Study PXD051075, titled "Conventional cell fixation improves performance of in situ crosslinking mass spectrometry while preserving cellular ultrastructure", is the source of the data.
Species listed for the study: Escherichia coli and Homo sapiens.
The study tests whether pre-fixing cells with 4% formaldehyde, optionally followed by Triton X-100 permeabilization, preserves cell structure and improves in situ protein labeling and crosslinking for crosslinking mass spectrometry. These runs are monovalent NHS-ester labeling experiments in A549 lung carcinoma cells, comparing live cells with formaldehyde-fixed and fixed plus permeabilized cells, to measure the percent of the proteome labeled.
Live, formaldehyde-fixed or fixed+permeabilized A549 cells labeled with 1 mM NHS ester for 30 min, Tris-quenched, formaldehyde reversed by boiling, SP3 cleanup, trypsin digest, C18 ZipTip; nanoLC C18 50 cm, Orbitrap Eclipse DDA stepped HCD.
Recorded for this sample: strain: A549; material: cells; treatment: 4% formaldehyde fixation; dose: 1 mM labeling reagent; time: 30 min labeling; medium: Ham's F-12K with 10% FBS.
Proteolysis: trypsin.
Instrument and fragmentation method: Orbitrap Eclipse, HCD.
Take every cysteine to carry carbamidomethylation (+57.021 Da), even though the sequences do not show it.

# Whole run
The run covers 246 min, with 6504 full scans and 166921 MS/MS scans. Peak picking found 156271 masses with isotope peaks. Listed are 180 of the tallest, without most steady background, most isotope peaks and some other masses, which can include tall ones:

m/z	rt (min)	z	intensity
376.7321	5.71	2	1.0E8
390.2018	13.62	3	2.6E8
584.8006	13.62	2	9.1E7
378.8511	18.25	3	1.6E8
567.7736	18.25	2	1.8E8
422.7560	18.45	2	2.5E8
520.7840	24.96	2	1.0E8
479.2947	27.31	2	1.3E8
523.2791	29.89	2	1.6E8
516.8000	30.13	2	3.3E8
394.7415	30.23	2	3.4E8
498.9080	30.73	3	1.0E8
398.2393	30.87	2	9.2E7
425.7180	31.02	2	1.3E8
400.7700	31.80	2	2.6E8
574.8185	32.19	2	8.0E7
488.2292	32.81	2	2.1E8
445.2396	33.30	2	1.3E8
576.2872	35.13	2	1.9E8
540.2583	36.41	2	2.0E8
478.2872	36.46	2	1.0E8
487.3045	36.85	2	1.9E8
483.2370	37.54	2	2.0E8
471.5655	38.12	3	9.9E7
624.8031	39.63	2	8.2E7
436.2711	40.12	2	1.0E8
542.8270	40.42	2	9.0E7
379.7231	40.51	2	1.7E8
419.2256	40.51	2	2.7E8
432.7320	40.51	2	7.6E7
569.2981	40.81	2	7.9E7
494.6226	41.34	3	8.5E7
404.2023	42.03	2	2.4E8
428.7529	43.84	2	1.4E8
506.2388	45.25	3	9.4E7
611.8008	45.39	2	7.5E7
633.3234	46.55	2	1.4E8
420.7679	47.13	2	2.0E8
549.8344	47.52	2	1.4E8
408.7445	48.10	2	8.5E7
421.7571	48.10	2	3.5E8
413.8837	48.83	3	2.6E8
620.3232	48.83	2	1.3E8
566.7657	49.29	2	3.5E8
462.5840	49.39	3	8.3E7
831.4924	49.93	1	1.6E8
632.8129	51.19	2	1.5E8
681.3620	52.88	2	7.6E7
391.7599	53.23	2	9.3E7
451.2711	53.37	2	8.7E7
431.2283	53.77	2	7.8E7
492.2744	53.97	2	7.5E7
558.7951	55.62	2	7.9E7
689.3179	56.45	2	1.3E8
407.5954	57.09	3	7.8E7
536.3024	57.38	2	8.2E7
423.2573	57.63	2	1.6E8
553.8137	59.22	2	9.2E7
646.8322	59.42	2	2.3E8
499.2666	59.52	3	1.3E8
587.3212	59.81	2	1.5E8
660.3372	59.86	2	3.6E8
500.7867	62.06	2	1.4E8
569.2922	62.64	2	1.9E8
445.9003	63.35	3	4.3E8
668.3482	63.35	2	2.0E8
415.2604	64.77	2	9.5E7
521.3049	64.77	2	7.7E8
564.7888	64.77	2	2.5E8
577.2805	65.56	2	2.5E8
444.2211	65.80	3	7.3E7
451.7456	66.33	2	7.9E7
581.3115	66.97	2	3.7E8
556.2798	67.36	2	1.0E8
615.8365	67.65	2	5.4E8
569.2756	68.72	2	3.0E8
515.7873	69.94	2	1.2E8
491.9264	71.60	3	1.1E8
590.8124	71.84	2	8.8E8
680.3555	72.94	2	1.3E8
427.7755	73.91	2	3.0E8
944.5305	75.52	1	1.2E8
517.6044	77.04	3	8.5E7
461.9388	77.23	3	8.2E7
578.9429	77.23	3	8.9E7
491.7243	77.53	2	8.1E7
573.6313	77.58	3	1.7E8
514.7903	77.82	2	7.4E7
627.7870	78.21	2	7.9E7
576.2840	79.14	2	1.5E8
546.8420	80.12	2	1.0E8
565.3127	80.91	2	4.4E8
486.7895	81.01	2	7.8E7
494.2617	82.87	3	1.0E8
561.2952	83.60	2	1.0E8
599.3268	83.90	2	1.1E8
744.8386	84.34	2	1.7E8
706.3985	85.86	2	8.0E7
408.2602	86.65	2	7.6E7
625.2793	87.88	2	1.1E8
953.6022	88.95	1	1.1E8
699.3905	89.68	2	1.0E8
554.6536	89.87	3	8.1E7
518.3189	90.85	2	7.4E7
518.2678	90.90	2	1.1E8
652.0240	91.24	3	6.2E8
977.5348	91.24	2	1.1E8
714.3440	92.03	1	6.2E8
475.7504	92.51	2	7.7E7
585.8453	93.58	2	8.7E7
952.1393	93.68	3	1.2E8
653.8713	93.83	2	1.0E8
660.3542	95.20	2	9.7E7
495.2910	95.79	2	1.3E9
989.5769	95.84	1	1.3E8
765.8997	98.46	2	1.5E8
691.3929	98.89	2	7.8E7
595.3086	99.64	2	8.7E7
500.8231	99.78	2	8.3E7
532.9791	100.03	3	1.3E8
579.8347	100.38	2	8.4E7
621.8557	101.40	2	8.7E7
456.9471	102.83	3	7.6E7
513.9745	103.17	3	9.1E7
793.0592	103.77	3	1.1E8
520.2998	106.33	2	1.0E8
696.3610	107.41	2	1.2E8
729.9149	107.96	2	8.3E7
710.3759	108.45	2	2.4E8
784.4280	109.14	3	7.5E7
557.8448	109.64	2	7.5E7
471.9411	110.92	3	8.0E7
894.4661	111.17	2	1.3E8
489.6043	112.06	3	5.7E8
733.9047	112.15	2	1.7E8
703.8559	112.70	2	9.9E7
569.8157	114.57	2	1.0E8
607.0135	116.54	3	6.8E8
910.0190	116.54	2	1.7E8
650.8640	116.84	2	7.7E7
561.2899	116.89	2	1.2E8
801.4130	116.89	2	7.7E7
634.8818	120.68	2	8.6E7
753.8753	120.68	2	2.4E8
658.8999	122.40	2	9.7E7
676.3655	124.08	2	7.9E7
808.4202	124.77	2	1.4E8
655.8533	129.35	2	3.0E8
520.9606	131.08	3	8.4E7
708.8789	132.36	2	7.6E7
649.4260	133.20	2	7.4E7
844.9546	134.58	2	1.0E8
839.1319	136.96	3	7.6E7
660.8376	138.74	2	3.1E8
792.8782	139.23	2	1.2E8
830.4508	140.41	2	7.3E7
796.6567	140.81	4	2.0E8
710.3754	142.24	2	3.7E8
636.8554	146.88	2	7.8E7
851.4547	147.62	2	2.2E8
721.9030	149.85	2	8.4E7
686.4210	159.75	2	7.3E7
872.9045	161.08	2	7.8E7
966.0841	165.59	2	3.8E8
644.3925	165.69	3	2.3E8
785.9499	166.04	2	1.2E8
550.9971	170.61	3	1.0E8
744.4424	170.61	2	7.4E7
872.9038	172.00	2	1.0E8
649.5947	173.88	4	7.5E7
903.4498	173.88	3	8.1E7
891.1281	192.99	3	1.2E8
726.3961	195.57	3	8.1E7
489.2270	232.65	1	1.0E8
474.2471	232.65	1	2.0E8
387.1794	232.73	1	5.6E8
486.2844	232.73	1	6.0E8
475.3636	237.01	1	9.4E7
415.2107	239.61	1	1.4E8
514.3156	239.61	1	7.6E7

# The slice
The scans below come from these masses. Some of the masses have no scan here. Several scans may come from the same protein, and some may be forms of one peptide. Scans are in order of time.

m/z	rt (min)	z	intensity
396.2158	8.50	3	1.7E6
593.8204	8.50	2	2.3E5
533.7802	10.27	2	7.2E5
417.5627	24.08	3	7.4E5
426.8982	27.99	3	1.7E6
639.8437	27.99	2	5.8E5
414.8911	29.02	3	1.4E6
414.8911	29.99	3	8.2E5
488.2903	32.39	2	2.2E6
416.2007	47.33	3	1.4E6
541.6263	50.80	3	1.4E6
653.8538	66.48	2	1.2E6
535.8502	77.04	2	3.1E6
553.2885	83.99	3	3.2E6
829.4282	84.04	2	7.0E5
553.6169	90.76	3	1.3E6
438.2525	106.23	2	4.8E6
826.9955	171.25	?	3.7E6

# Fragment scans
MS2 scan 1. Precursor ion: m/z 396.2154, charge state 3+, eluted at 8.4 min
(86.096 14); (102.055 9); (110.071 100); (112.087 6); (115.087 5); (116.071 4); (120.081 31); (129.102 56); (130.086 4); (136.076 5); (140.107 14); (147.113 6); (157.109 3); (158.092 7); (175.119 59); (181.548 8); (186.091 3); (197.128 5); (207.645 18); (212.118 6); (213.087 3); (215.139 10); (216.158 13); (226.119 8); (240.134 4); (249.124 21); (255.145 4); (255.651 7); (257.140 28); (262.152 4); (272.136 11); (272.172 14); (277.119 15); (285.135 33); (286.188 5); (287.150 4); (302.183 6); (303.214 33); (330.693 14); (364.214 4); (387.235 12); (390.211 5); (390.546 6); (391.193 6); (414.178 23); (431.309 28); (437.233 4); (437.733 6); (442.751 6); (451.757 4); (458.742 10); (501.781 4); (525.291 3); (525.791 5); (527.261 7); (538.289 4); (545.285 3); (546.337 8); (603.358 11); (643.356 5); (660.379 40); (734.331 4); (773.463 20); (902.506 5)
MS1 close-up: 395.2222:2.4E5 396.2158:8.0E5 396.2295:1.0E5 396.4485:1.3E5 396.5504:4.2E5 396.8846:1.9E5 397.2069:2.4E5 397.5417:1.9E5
Fragment ions: 86.096 -> imm L/I, 102.055 -> imm E, 110.071 -> imm H, 112.087 -> imm R-NH3, 120.081 -> imm F, 157.109 -> y1-H2O, 158.092 -> y1-NH3, 175.119 -> y1, 207.645 -> y3-NH3²⁺, 216.158 -> y3²⁺, 249.124 -> internal FE-CO, 257.140 -> a2, 277.119 -> internal FE, 285.135 -> b2, 286.188 -> y2-NH3, 302.183 -> y5²⁺, 303.214 -> y2, 330.693 -> y6²⁺, 387.235 -> y7²⁺, 390.211 -> p-H2O³⁺, 390.546 -> p-H2O³⁺ M+1, 414.178 -> b3, 431.309 -> y3, 442.751 -> y8-H2O²⁺, 451.757 -> y8²⁺, 525.291 -> y9²⁺, 527.261 -> b4, 546.337 -> y4, 603.358 -> y5, 643.356 -> y6-NH3, 660.379 -> y6, 773.463 -> y7, 902.506 -> y8
Putative peptide: HFELGGDKKR [99%]
Source protein: Large ribosomal subunit protein eL42 (RPL36A, P83881) (or a close relative)

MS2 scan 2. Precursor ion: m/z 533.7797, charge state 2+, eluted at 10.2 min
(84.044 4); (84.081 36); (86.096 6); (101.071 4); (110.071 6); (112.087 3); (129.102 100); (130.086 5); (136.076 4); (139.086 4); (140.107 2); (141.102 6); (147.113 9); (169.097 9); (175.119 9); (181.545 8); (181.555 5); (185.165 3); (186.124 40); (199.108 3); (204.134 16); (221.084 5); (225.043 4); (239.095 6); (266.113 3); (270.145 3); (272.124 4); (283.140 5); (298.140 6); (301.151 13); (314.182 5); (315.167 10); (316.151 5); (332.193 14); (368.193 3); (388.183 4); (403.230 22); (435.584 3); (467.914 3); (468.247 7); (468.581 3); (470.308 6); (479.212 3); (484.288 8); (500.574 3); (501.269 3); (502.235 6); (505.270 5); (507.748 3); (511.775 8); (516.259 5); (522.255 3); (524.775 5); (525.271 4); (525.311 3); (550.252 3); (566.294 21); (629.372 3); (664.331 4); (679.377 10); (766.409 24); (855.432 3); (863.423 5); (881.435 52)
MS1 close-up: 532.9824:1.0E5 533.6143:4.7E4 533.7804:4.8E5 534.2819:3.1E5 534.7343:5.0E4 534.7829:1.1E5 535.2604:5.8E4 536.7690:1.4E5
Fragment ions: 84.044 -> imm Q-NH3, 84.081 -> imm K-NH3, 86.096 -> imm L/I, 101.071 -> imm Q, 129.102 -> y1-H2O, 130.086 -> y1-NH3, 136.076 -> imm Y, 147.113 -> y1, 169.097 -> b2-NH3, 186.124 -> b2, 204.134 -> y2, 283.140 -> b3-H2O, 298.140 -> internal DSL-H2O, 301.151 -> b3, 314.182 -> y3-H2O, 315.167 -> y3-NH3, 316.151 -> internal DSL, 332.193 -> y3, 388.183 -> b4, 403.230 -> y4, 479.212 -> internal DSLY, 501.269 -> b5, 505.270 -> y9²⁺, 524.775 -> p-H2O²⁺, 525.271 -> p-NH3²⁺, 566.294 -> y5, 664.331 -> b6, 679.377 -> y6, 766.409 -> y7, 863.423 -> b8, 881.435 -> y8
Putative peptide: GKDSLYAQGK [99%]
Source protein: Large ribosomal subunit protein eL42 (RPL36A, P83881)

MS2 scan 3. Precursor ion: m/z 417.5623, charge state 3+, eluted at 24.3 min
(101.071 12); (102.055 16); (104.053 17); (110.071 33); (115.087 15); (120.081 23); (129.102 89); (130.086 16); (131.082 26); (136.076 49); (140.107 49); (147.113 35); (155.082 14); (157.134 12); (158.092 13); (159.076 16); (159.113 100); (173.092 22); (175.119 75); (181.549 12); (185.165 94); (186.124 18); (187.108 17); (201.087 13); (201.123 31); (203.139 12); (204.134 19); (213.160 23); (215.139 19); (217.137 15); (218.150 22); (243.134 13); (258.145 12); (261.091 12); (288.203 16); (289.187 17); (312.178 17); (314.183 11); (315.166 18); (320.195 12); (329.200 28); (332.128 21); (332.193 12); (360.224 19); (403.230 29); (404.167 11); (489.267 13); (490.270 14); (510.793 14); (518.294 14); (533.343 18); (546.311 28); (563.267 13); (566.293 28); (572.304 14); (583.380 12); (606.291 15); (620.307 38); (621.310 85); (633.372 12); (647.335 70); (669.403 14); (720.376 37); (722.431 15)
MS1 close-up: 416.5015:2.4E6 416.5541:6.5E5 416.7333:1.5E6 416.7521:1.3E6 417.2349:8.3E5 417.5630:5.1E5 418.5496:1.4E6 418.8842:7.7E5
Relative to scan 2, the neutral mass is about 184.12 Da heavier. Shared peaks include scan 2's y1, y2, y3, y4 and y5. Moved by the same mass: scan 2's b4 to 572.304 (b5 here).
Fragment ions: 101.071 -> imm Q, 129.102 -> y1-H2O, 130.086 -> y1-NH3, 136.076 -> imm Y, 147.113 -> y1, 157.134 -> a1, 186.124 -> y2-H2O, 187.108 -> y2-NH3, 204.134 -> y2, 314.183 -> y3-H2O, 315.166 -> y3-NH3, 332.193 -> y3, 403.230 -> y4, 566.293 -> y5, 572.304 -> b5
Putative peptide: K[Propionyl]GKDSLYAQGK [75%]; or KGK[Propionyl]DSLYAQGK [15%]
Source protein: Large ribosomal subunit protein eL42 (RPL36A, P83881)

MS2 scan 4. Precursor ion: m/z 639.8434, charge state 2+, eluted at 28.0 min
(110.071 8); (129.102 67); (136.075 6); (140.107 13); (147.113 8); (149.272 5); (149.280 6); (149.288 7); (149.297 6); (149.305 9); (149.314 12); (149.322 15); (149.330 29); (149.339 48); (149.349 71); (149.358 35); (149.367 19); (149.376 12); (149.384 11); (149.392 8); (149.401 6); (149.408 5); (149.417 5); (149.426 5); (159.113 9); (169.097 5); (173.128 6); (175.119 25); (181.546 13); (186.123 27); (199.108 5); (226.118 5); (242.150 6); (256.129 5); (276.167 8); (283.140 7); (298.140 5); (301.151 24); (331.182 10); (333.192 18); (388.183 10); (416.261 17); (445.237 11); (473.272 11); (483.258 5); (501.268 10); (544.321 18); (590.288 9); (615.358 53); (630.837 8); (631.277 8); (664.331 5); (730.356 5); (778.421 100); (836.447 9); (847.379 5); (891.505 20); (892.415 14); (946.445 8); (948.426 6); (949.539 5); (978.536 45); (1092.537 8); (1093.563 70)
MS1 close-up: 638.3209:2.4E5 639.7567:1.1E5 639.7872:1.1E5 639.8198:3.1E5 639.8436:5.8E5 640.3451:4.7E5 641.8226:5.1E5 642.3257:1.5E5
Against scan 2, this peptide measures about 212.13 Da heavier. Shared peaks include scan 2's b2, b3, b4, b5 and b6. Moved by the same mass: scan 2's y2 to 416.261 (y3 here), y3 to 544.321 (y4 here), y4 to 615.358 (y5 here), y5 to 778.421 (y6 here), y6 to 891.505 (y7 here).
Fragment ions: 136.075 -> imm Y, 169.097 -> b2-NH3, 175.119 -> y1, 186.123 -> b2, 242.150 -> internal GK[Propionyl], 283.140 -> b3-H2O, 301.151 -> b3, 388.183 -> b4, 416.261 -> y3, 473.272 -> a5, 483.258 -> b5-H2O, 501.268 -> b5, 544.321 -> y4, 615.358 -> y5, 630.837 -> p-H2O²⁺, 664.331 -> b6, 778.421 -> y6, 891.505 -> y7, 978.536 -> y8, 1093.563 -> y9
Putative peptide: GKDSLYAQGK[Propionyl]R [90%]
Source protein: Large ribosomal subunit protein eL42 (RPL36A, P83881)

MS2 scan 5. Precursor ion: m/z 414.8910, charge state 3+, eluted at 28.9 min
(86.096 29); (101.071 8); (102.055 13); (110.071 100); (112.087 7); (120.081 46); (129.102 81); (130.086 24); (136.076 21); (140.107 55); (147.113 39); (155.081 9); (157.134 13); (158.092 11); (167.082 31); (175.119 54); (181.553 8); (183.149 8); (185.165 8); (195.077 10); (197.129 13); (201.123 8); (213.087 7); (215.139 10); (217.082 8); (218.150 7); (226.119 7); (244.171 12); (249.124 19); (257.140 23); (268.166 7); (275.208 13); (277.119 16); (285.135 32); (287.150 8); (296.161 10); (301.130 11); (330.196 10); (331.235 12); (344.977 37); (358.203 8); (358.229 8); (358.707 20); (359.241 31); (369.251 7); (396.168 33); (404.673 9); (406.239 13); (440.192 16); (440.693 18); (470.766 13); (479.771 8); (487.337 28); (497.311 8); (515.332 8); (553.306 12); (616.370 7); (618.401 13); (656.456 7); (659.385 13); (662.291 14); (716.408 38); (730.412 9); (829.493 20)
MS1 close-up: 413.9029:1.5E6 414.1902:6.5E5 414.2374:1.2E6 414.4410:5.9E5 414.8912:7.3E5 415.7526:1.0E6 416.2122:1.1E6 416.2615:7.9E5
Against scan 1, this peptide measures about 56.03 Da heavier. The peaks in common include scan 1's b2 and y1. Moved by the same mass, divided by the ion's charge: that scan's y2 to 359.241, y3 to 487.337, y3²⁺ to 244.171, y5 to 659.385, y5²⁺ to 330.196.
Fragment ions: 86.096 -> imm L/I, 102.055 -> imm E, 110.071 -> imm H, 112.087 -> imm R-NH3, 120.081 -> imm F, 158.092 -> y1-NH3, 175.119 -> y1, 244.171 -> y3²⁺, 249.124 -> internal FE-CO, 257.140 -> a2, 277.119 -> internal FE, 285.135 -> b2, 330.196 -> y5²⁺, 358.707 -> y6²⁺, 359.241 -> y2, 396.168 -> b3-H2O, 406.239 -> y7-H2O²⁺, 470.766 -> y8-H2O²⁺, 479.771 -> y8²⁺, 487.337 -> y3, 553.306 -> y9²⁺, 659.385 -> y5, 716.408 -> y6, 829.493 -> y7
Putative peptide: HFELGGDKK[Propionyl]R [85%]
Source protein: Large ribosomal subunit protein eL42 (RPL36A, P83881) (or a close relative)

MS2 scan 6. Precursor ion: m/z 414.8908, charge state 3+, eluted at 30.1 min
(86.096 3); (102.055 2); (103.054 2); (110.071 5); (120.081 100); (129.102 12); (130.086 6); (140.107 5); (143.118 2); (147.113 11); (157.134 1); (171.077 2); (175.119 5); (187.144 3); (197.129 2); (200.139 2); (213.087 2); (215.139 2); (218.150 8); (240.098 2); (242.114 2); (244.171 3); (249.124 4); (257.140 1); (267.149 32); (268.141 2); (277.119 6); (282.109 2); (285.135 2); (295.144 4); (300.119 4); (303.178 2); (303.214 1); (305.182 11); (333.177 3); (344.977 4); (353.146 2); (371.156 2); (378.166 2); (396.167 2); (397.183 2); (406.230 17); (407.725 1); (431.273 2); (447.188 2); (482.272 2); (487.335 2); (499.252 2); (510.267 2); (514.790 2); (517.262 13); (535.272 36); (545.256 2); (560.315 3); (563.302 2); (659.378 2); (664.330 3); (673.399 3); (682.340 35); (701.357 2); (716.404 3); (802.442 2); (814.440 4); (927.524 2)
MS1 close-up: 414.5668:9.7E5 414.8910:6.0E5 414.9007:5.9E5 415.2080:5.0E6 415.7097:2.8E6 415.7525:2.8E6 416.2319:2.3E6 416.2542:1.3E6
Same precursor as scan 5. A modification may sit on another residue here, which would move the fragments between the two sites. Shared peaks include scan 5's b2, y1, y3, y3²⁺, y5 and y6.
Fragment ions: 86.096 -> imm L/I, 102.055 -> imm E, 110.071 -> imm H, 120.081 -> imm F, 175.119 -> y1, 244.171 -> y3²⁺, 257.140 -> a2, 285.135 -> b2, 303.214 -> y2, 396.167 -> b3-H2O, 487.335 -> y3, 659.378 -> y5, 716.404 -> y6
Putative peptide: HFELGGDK[Propionyl]KR [60%]
Source protein: Large ribosomal subunit protein eL42 (RPL36A, P83881) (or a close relative), if the peptide is right

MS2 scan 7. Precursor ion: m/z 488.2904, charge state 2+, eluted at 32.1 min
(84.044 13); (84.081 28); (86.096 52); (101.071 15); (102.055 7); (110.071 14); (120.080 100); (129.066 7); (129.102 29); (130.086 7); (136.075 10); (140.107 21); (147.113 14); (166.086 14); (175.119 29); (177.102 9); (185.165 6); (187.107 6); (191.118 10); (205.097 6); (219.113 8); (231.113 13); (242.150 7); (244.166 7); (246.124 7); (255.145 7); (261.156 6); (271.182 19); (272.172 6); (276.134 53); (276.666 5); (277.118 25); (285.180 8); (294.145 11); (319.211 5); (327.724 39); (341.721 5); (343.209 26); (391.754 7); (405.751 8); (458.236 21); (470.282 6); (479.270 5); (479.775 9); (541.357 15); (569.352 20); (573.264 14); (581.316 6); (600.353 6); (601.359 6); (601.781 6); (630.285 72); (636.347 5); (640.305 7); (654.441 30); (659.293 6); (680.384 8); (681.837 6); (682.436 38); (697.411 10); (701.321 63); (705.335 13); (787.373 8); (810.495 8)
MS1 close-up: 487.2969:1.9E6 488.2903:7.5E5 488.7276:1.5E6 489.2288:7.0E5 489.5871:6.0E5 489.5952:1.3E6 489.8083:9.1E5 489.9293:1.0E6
Fragment ions: 84.044 -> imm Q-NH3, 84.081 -> imm K-NH3, 86.096 -> imm L/I, 101.071 -> imm Q, 120.080 -> imm F, 166.086 -> y1, 276.134 -> y2-H2O, 276.666 -> b5-NH3²⁺, 277.118 -> y2-NH3, 285.180 -> b5²⁺, 294.145 -> y2, 341.721 -> b6²⁺, 405.751 -> b7²⁺, 470.282 -> b4, 479.775 -> p-NH3²⁺, 541.357 -> a5, 569.352 -> b5, 654.441 -> a6, 682.436 -> b6, 810.495 -> b7
Putative peptide: RKGQVIQF [95%]
Source protein: Large ribosomal subunit protein eL42 (RPL36A, P83881) (or a close relative)

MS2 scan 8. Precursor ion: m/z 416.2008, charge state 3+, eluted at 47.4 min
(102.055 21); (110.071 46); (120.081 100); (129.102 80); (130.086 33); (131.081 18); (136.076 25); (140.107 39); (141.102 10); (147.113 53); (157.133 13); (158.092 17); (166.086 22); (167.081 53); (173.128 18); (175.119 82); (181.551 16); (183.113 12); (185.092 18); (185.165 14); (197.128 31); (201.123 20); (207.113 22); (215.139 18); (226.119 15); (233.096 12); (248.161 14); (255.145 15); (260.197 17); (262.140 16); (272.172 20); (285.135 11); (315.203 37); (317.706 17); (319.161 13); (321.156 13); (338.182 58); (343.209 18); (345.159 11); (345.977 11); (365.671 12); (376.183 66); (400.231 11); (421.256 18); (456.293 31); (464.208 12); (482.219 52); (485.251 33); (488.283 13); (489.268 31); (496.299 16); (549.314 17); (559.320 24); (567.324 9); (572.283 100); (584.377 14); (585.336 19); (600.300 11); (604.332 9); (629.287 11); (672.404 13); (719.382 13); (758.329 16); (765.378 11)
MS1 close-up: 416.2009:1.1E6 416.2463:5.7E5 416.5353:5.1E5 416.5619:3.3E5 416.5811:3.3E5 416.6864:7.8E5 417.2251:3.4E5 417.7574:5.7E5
Fragment ions: 102.055 -> imm E, 110.071 -> imm H, 120.081 -> imm F, 129.102 -> y1-H2O, 130.086 -> y1-NH3, 147.113 -> y1, 262.140 -> y2, 319.161 -> y3, 345.159 -> b2, 376.183 -> y4, 464.208 -> b3-H2O, 482.219 -> b3, 489.268 -> y5, 600.300 -> y6-H2O, 629.287 -> b4, 758.329 -> b5, 765.378 -> y7
Putative peptide: CK[Propionyl]HFELGGDK [90%]
Source protein: Large ribosomal subunit protein eL42 (RPL36A, P83881) (or a close relative)

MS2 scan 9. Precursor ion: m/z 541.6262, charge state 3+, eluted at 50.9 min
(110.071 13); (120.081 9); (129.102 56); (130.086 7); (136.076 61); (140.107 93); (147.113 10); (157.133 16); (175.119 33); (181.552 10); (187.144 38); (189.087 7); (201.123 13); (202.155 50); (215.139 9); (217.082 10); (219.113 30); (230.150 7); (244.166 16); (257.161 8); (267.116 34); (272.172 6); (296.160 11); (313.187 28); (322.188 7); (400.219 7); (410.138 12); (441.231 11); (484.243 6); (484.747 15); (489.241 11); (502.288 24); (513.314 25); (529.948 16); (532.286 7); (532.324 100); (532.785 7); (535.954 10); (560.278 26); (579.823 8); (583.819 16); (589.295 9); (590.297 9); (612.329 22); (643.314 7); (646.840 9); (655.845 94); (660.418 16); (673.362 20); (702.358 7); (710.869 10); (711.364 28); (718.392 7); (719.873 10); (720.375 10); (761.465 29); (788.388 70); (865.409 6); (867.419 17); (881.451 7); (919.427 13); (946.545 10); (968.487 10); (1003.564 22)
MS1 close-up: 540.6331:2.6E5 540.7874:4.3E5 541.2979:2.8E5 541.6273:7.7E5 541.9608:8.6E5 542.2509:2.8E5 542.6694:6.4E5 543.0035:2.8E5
Fragment ions: 120.081 -> imm F, 136.076 -> imm Y, 157.133 -> a1, 175.119 -> y1, 202.155 -> internal TK-CO, 230.150 -> internal TK, 296.160 -> b2-NH3, 313.187 -> b2, 322.188 -> y2, 400.219 -> b3, 502.288 -> y9²⁺, 532.324 -> y4, 535.954 -> p-NH3³⁺, 583.819 -> y10²⁺, 612.329 -> y11²⁺, 646.840 -> y12-H2O²⁺, 655.845 -> y12²⁺, 660.418 -> y5, 710.869 -> y13-H2O²⁺, 711.364 -> y13-NH3²⁺, 719.873 -> y13²⁺, 720.375 -> y13²⁺ M+1, 761.465 -> y6, 946.545 -> y8, 1003.564 -> y9
Putative peptide: K[Propionyl]QSGYGGQTKPIFR [90%]
Source protein: Large ribosomal subunit protein eL42 (RPL36A, P83881) (or a close relative)

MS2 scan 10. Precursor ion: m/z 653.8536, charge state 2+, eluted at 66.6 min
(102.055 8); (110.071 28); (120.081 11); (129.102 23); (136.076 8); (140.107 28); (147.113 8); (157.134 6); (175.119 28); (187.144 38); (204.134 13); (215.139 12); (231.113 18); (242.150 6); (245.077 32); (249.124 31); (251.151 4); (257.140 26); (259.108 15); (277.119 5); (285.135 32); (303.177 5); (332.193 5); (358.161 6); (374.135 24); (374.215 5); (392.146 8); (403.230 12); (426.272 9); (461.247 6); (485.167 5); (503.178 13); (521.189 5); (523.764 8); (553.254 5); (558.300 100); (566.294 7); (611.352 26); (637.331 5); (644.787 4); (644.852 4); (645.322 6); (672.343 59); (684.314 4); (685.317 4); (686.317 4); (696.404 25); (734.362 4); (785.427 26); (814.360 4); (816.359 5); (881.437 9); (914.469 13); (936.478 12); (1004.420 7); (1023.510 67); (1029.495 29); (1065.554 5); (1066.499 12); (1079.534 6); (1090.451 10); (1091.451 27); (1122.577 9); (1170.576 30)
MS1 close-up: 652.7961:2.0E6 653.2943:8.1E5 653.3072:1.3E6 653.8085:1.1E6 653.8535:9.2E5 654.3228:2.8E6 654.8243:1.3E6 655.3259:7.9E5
Fragment ions: 129.102 -> y1-H2O, 136.076 -> imm Y, 147.113 -> y1, 157.134 -> a1, 204.134 -> y2, 242.150 -> b2, 332.193 -> y3, 403.230 -> y4, 426.272 -> b3, 566.294 -> y5, 644.852 -> p-H2O²⁺, 881.437 -> y8, 1065.554 -> y9, 1122.577 -> y10
Putative peptide: K[Propionyl]GK[Propionyl]DSLYAQGK [40%]
Source protein: Large ribosomal subunit protein eL42 (RPL36A, P83881), if the peptide is right

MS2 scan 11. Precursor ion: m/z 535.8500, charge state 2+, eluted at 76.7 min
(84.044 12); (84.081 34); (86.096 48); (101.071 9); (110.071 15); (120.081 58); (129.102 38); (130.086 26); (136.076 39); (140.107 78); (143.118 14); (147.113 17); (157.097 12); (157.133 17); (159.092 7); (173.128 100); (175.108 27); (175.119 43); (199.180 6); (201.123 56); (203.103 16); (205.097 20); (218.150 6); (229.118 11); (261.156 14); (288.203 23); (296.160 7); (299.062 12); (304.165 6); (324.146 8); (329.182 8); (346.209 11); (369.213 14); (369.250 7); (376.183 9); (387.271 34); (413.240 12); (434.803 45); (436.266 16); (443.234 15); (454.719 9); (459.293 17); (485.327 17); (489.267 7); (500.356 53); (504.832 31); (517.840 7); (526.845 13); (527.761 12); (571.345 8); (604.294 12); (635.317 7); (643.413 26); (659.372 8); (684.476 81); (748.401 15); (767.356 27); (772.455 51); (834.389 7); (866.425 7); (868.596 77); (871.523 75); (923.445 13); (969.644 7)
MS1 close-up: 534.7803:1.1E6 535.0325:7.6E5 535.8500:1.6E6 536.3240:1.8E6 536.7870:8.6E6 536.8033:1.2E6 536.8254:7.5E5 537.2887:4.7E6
Fragment ions: 86.096 -> imm L/I, 175.108 -> a2, 175.119 -> y1, 203.103 -> b2, 288.203 -> y2, 369.213 -> b3-H2O, 387.271 -> y3, 434.803 -> y6²⁺, 485.327 -> y7²⁺, 500.356 -> y4, 526.845 -> p-H2O²⁺, 571.345 -> b4, 684.476 -> y5, 868.596 -> y6, 969.644 -> y7
Putative peptide: TTK[Propionyl]K[Propionyl]IVLR [90%]
Source protein: Large ribosomal subunit protein eL42 (RPL36A, P83881) (or a close relative)

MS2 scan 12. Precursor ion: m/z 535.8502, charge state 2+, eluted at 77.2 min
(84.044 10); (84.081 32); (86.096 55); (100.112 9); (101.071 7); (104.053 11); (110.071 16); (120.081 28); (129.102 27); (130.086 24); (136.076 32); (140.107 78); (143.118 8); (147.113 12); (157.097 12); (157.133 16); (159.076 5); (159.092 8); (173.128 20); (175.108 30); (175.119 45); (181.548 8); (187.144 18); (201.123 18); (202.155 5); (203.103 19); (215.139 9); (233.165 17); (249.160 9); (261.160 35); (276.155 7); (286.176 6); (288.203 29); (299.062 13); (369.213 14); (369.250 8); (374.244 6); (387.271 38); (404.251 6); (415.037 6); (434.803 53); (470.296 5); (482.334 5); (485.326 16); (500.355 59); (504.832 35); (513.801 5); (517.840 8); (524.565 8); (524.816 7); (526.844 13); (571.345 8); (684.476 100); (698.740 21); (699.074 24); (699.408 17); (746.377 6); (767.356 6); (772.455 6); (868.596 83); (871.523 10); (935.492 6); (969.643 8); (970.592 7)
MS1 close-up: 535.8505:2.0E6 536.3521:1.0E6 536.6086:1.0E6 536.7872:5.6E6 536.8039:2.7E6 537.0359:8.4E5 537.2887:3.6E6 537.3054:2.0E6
The same precursor as scan 11. Recurring here: that scan's y2, y3, y4, y5, y6, y6²⁺, y7 and y7²⁺.
Fragment ions: 86.096 -> imm L/I, 175.108 -> a2, 175.119 -> y1, 203.103 -> b2, 286.176 -> b4²⁺, 288.203 -> y2, 369.213 -> b3-H2O, 369.250 -> internal K[Propionyl]K[Propionyl], 387.271 -> y3, 434.803 -> y6²⁺, 470.296 -> internal TK[Propionyl]K[Propionyl], 482.334 -> internal K[Propionyl]K[Propionyl]I, 485.326 -> y7²⁺, 500.355 -> y4, 526.844 -> p-H2O²⁺, 571.345 -> b4, 684.476 -> y5, 868.596 -> y6, 969.643 -> y7
Putative peptide: TTK[Propionyl]K[Propionyl]IVLR [90%]
Source protein: Large ribosomal subunit protein eL42 (RPL36A, P83881) (or a close relative)

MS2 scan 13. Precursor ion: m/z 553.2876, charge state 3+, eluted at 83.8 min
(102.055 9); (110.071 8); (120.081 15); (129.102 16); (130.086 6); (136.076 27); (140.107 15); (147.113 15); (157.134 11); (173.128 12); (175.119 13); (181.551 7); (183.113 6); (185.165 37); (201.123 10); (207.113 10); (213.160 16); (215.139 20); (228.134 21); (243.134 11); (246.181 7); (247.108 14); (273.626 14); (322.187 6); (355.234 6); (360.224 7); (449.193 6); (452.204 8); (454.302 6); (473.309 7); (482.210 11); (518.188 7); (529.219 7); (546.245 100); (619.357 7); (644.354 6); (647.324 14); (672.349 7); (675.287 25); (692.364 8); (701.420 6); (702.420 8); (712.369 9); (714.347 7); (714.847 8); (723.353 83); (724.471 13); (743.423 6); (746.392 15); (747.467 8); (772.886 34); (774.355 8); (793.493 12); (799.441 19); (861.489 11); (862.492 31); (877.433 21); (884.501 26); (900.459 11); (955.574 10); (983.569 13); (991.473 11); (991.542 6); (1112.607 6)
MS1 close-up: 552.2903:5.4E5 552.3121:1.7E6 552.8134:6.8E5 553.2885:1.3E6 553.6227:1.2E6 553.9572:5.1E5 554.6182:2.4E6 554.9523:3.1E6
Fragment ions: 102.055 -> imm E, 175.119 -> y1, 185.165 -> a2, 213.160 -> b2, 215.139 -> internal LE-CO, 243.134 -> internal LE, 273.626 -> y4²⁺, 449.193 -> y3, 518.188 -> internal ECVE, 529.219 -> y4-NH3, 546.245 -> y4, 675.287 -> y5, 714.347 -> y11-H2O²⁺, 714.847 -> y11-H2O²⁺ M+1, 723.353 -> y11²⁺, 724.471 -> b6, 772.886 -> y12²⁺, 774.355 -> y6, 884.501 -> b7, 955.574 -> a8, 983.569 -> b8, 1112.607 -> b9
Putative peptide: IVLRLECVEPNCR [99%]
Source protein: Large ribosomal subunit protein eL42 (RPL36A, P83881) (or a close relative)
Probable co-eluting peptide: INMVEELEK/2 at m/z 552.78, with 147.113 -> y1, 228.134 -> b2, 647.324 -> y5, 746.392 -> y6, 877.433 -> y7, 991.473 -> y8

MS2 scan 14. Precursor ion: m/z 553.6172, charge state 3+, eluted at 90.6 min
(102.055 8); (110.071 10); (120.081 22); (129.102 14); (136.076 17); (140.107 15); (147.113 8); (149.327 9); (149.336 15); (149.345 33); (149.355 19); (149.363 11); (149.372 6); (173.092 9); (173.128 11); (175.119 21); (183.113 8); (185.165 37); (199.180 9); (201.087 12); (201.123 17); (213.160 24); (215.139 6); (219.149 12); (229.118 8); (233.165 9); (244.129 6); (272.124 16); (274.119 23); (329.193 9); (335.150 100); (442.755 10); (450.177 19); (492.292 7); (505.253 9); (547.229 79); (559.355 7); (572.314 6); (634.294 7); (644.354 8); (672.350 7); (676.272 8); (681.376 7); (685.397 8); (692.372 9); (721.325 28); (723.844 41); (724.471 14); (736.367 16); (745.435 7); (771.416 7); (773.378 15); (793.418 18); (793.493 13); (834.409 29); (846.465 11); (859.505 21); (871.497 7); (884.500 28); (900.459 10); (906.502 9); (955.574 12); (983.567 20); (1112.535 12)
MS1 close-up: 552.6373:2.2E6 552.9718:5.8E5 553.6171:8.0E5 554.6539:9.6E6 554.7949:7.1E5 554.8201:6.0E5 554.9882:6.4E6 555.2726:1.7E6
Relative to scan 13, this peptide measures about 0.99 Da heavier. Recurring here: that scan's b2, b6, b7, b8 and y1. Shifted by that mass, divided by the ion's charge: scan 13's y3 to 450.177, y4 to 547.229, y4²⁺ to 274.119, y5 to 676.272, y11²⁺ to 723.844.
Fragment ions: 102.055 -> imm E, 175.119 -> y1, 185.165 -> a2, 201.123 -> internal VE-CO, 213.160 -> b2, 229.118 -> internal VE, 233.165 -> b4-NH3²⁺, 274.119 -> y4²⁺, 335.150 -> y2, 442.755 -> b7²⁺, 450.177 -> y3, 492.292 -> b8²⁺, 547.229 -> y4, 676.272 -> y5, 723.844 -> y11²⁺, 724.471 -> b6, 773.378 -> y12²⁺, 884.500 -> b7, 955.574 -> a8, 983.567 -> b8
Putative peptide: IVLRLECVEPN[Deamidated]CR [99%]
Source protein: Large ribosomal subunit protein eL42 (RPL36A, P83881) (or a close relative)

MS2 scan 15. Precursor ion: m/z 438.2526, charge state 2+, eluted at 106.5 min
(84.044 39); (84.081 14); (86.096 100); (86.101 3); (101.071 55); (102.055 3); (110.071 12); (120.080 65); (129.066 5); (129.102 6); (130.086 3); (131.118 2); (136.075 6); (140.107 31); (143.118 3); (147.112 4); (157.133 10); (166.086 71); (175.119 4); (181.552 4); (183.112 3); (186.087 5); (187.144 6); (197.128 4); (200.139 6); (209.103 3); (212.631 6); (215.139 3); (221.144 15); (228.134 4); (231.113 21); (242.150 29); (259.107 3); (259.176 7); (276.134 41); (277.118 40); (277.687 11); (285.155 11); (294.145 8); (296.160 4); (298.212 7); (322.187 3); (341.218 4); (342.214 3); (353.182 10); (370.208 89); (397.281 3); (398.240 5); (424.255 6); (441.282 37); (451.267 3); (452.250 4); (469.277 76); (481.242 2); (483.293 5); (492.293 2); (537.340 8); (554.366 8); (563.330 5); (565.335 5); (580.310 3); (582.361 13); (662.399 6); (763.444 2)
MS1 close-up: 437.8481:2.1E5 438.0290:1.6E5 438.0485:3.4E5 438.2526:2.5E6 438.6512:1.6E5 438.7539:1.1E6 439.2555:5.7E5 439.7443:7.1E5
Against scan 7, this peptide measures about 100.08 Da lighter. The peaks in common include scan 7's y1 and y2. Shifted by that mass: that scan's b4 to 370.208 (b3 here), b5 to 469.277 (b4 here), b6 to 582.361 (b5 here).
Fragment ions: 84.044 -> imm Q-NH3, 86.096 -> imm L/I, 101.071 -> imm Q, 120.080 -> imm F, 157.133 -> a1, 166.086 -> y1, 186.087 -> internal GQ, 200.139 -> internal QV-CO, 228.134 -> internal QV, 242.150 -> b2, 276.134 -> y2-H2O, 277.118 -> y2-NH3, 285.155 -> internal GQV, 294.145 -> y2, 341.218 -> internal QVI, 342.214 -> a3, 353.182 -> b3-NH3, 370.208 -> b3, 398.240 -> internal GQVI, 441.282 -> a4, 451.267 -> b4-H2O, 452.250 -> b4-NH3, 469.277 -> b4, 554.366 -> a5, 565.335 -> b5-NH3, 582.361 -> b5
Putative peptide: K[Propionyl]GQVIQF [75%]; or [Propionyl]-KGQVIQF [10%]
Source protein: Large ribosomal subunit protein eL42 (RPL36A, P83881) (or a close relative)

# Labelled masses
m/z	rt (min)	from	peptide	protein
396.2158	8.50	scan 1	HFELGGDKKR	RPL36A (or a close relative)
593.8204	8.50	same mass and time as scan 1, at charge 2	HFELGGDKKR	RPL36A (or a close relative)
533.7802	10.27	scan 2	GKDSLYAQGK	RPL36A
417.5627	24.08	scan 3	K[Propionyl]GKDSLYAQGK (site uncertain)	RPL36A
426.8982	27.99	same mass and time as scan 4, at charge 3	GKDSLYAQGK[Propionyl]R	RPL36A
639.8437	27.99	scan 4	GKDSLYAQGK[Propionyl]R	RPL36A
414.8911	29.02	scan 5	HFELGGDKK[Propionyl]R	RPL36A (or a close relative)
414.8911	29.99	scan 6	HFELGGDK[Propionyl]KR (uncertain)	RPL36A (or a close relative), if the peptide is right
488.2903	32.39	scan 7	RKGQVIQF	RPL36A (or a close relative)
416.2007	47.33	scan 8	CK[Propionyl]HFELGGDK	RPL36A (or a close relative)
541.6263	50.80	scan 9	K[Propionyl]QSGYGGQTKPIFR	RPL36A (or a close relative)
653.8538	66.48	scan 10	K[Propionyl]GK[Propionyl]DSLYAQGK (only a guess)	RPL36A, if the peptide is right
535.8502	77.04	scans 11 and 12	TTK[Propionyl]K[Propionyl]IVLR	RPL36A (or a close relative)
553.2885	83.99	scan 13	IVLRLECVEPNCR	RPL36A (or a close relative)
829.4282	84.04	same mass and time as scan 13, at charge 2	IVLRLECVEPNCR	RPL36A (or a close relative)
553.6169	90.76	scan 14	IVLRLECVEPN[Deamidated]CR	RPL36A (or a close relative)
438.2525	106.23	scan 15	K[Propionyl]GQVIQF (site uncertain)	RPL36A (or a close relative)
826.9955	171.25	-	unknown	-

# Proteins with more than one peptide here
- Scans 1, 2, 3, 4, 5, 7, 8, 9, 11, 12, 13, 14 and 15: 10 peptides of Large ribosomal subunit protein eL42 (RPL36A, P83881). These scans cover residues 28-39, 44-57, 62-78 and 88-106 of its 106 residues. 7 of the peptides could also come from a close relative. Scans 6 and 10 may belong here too.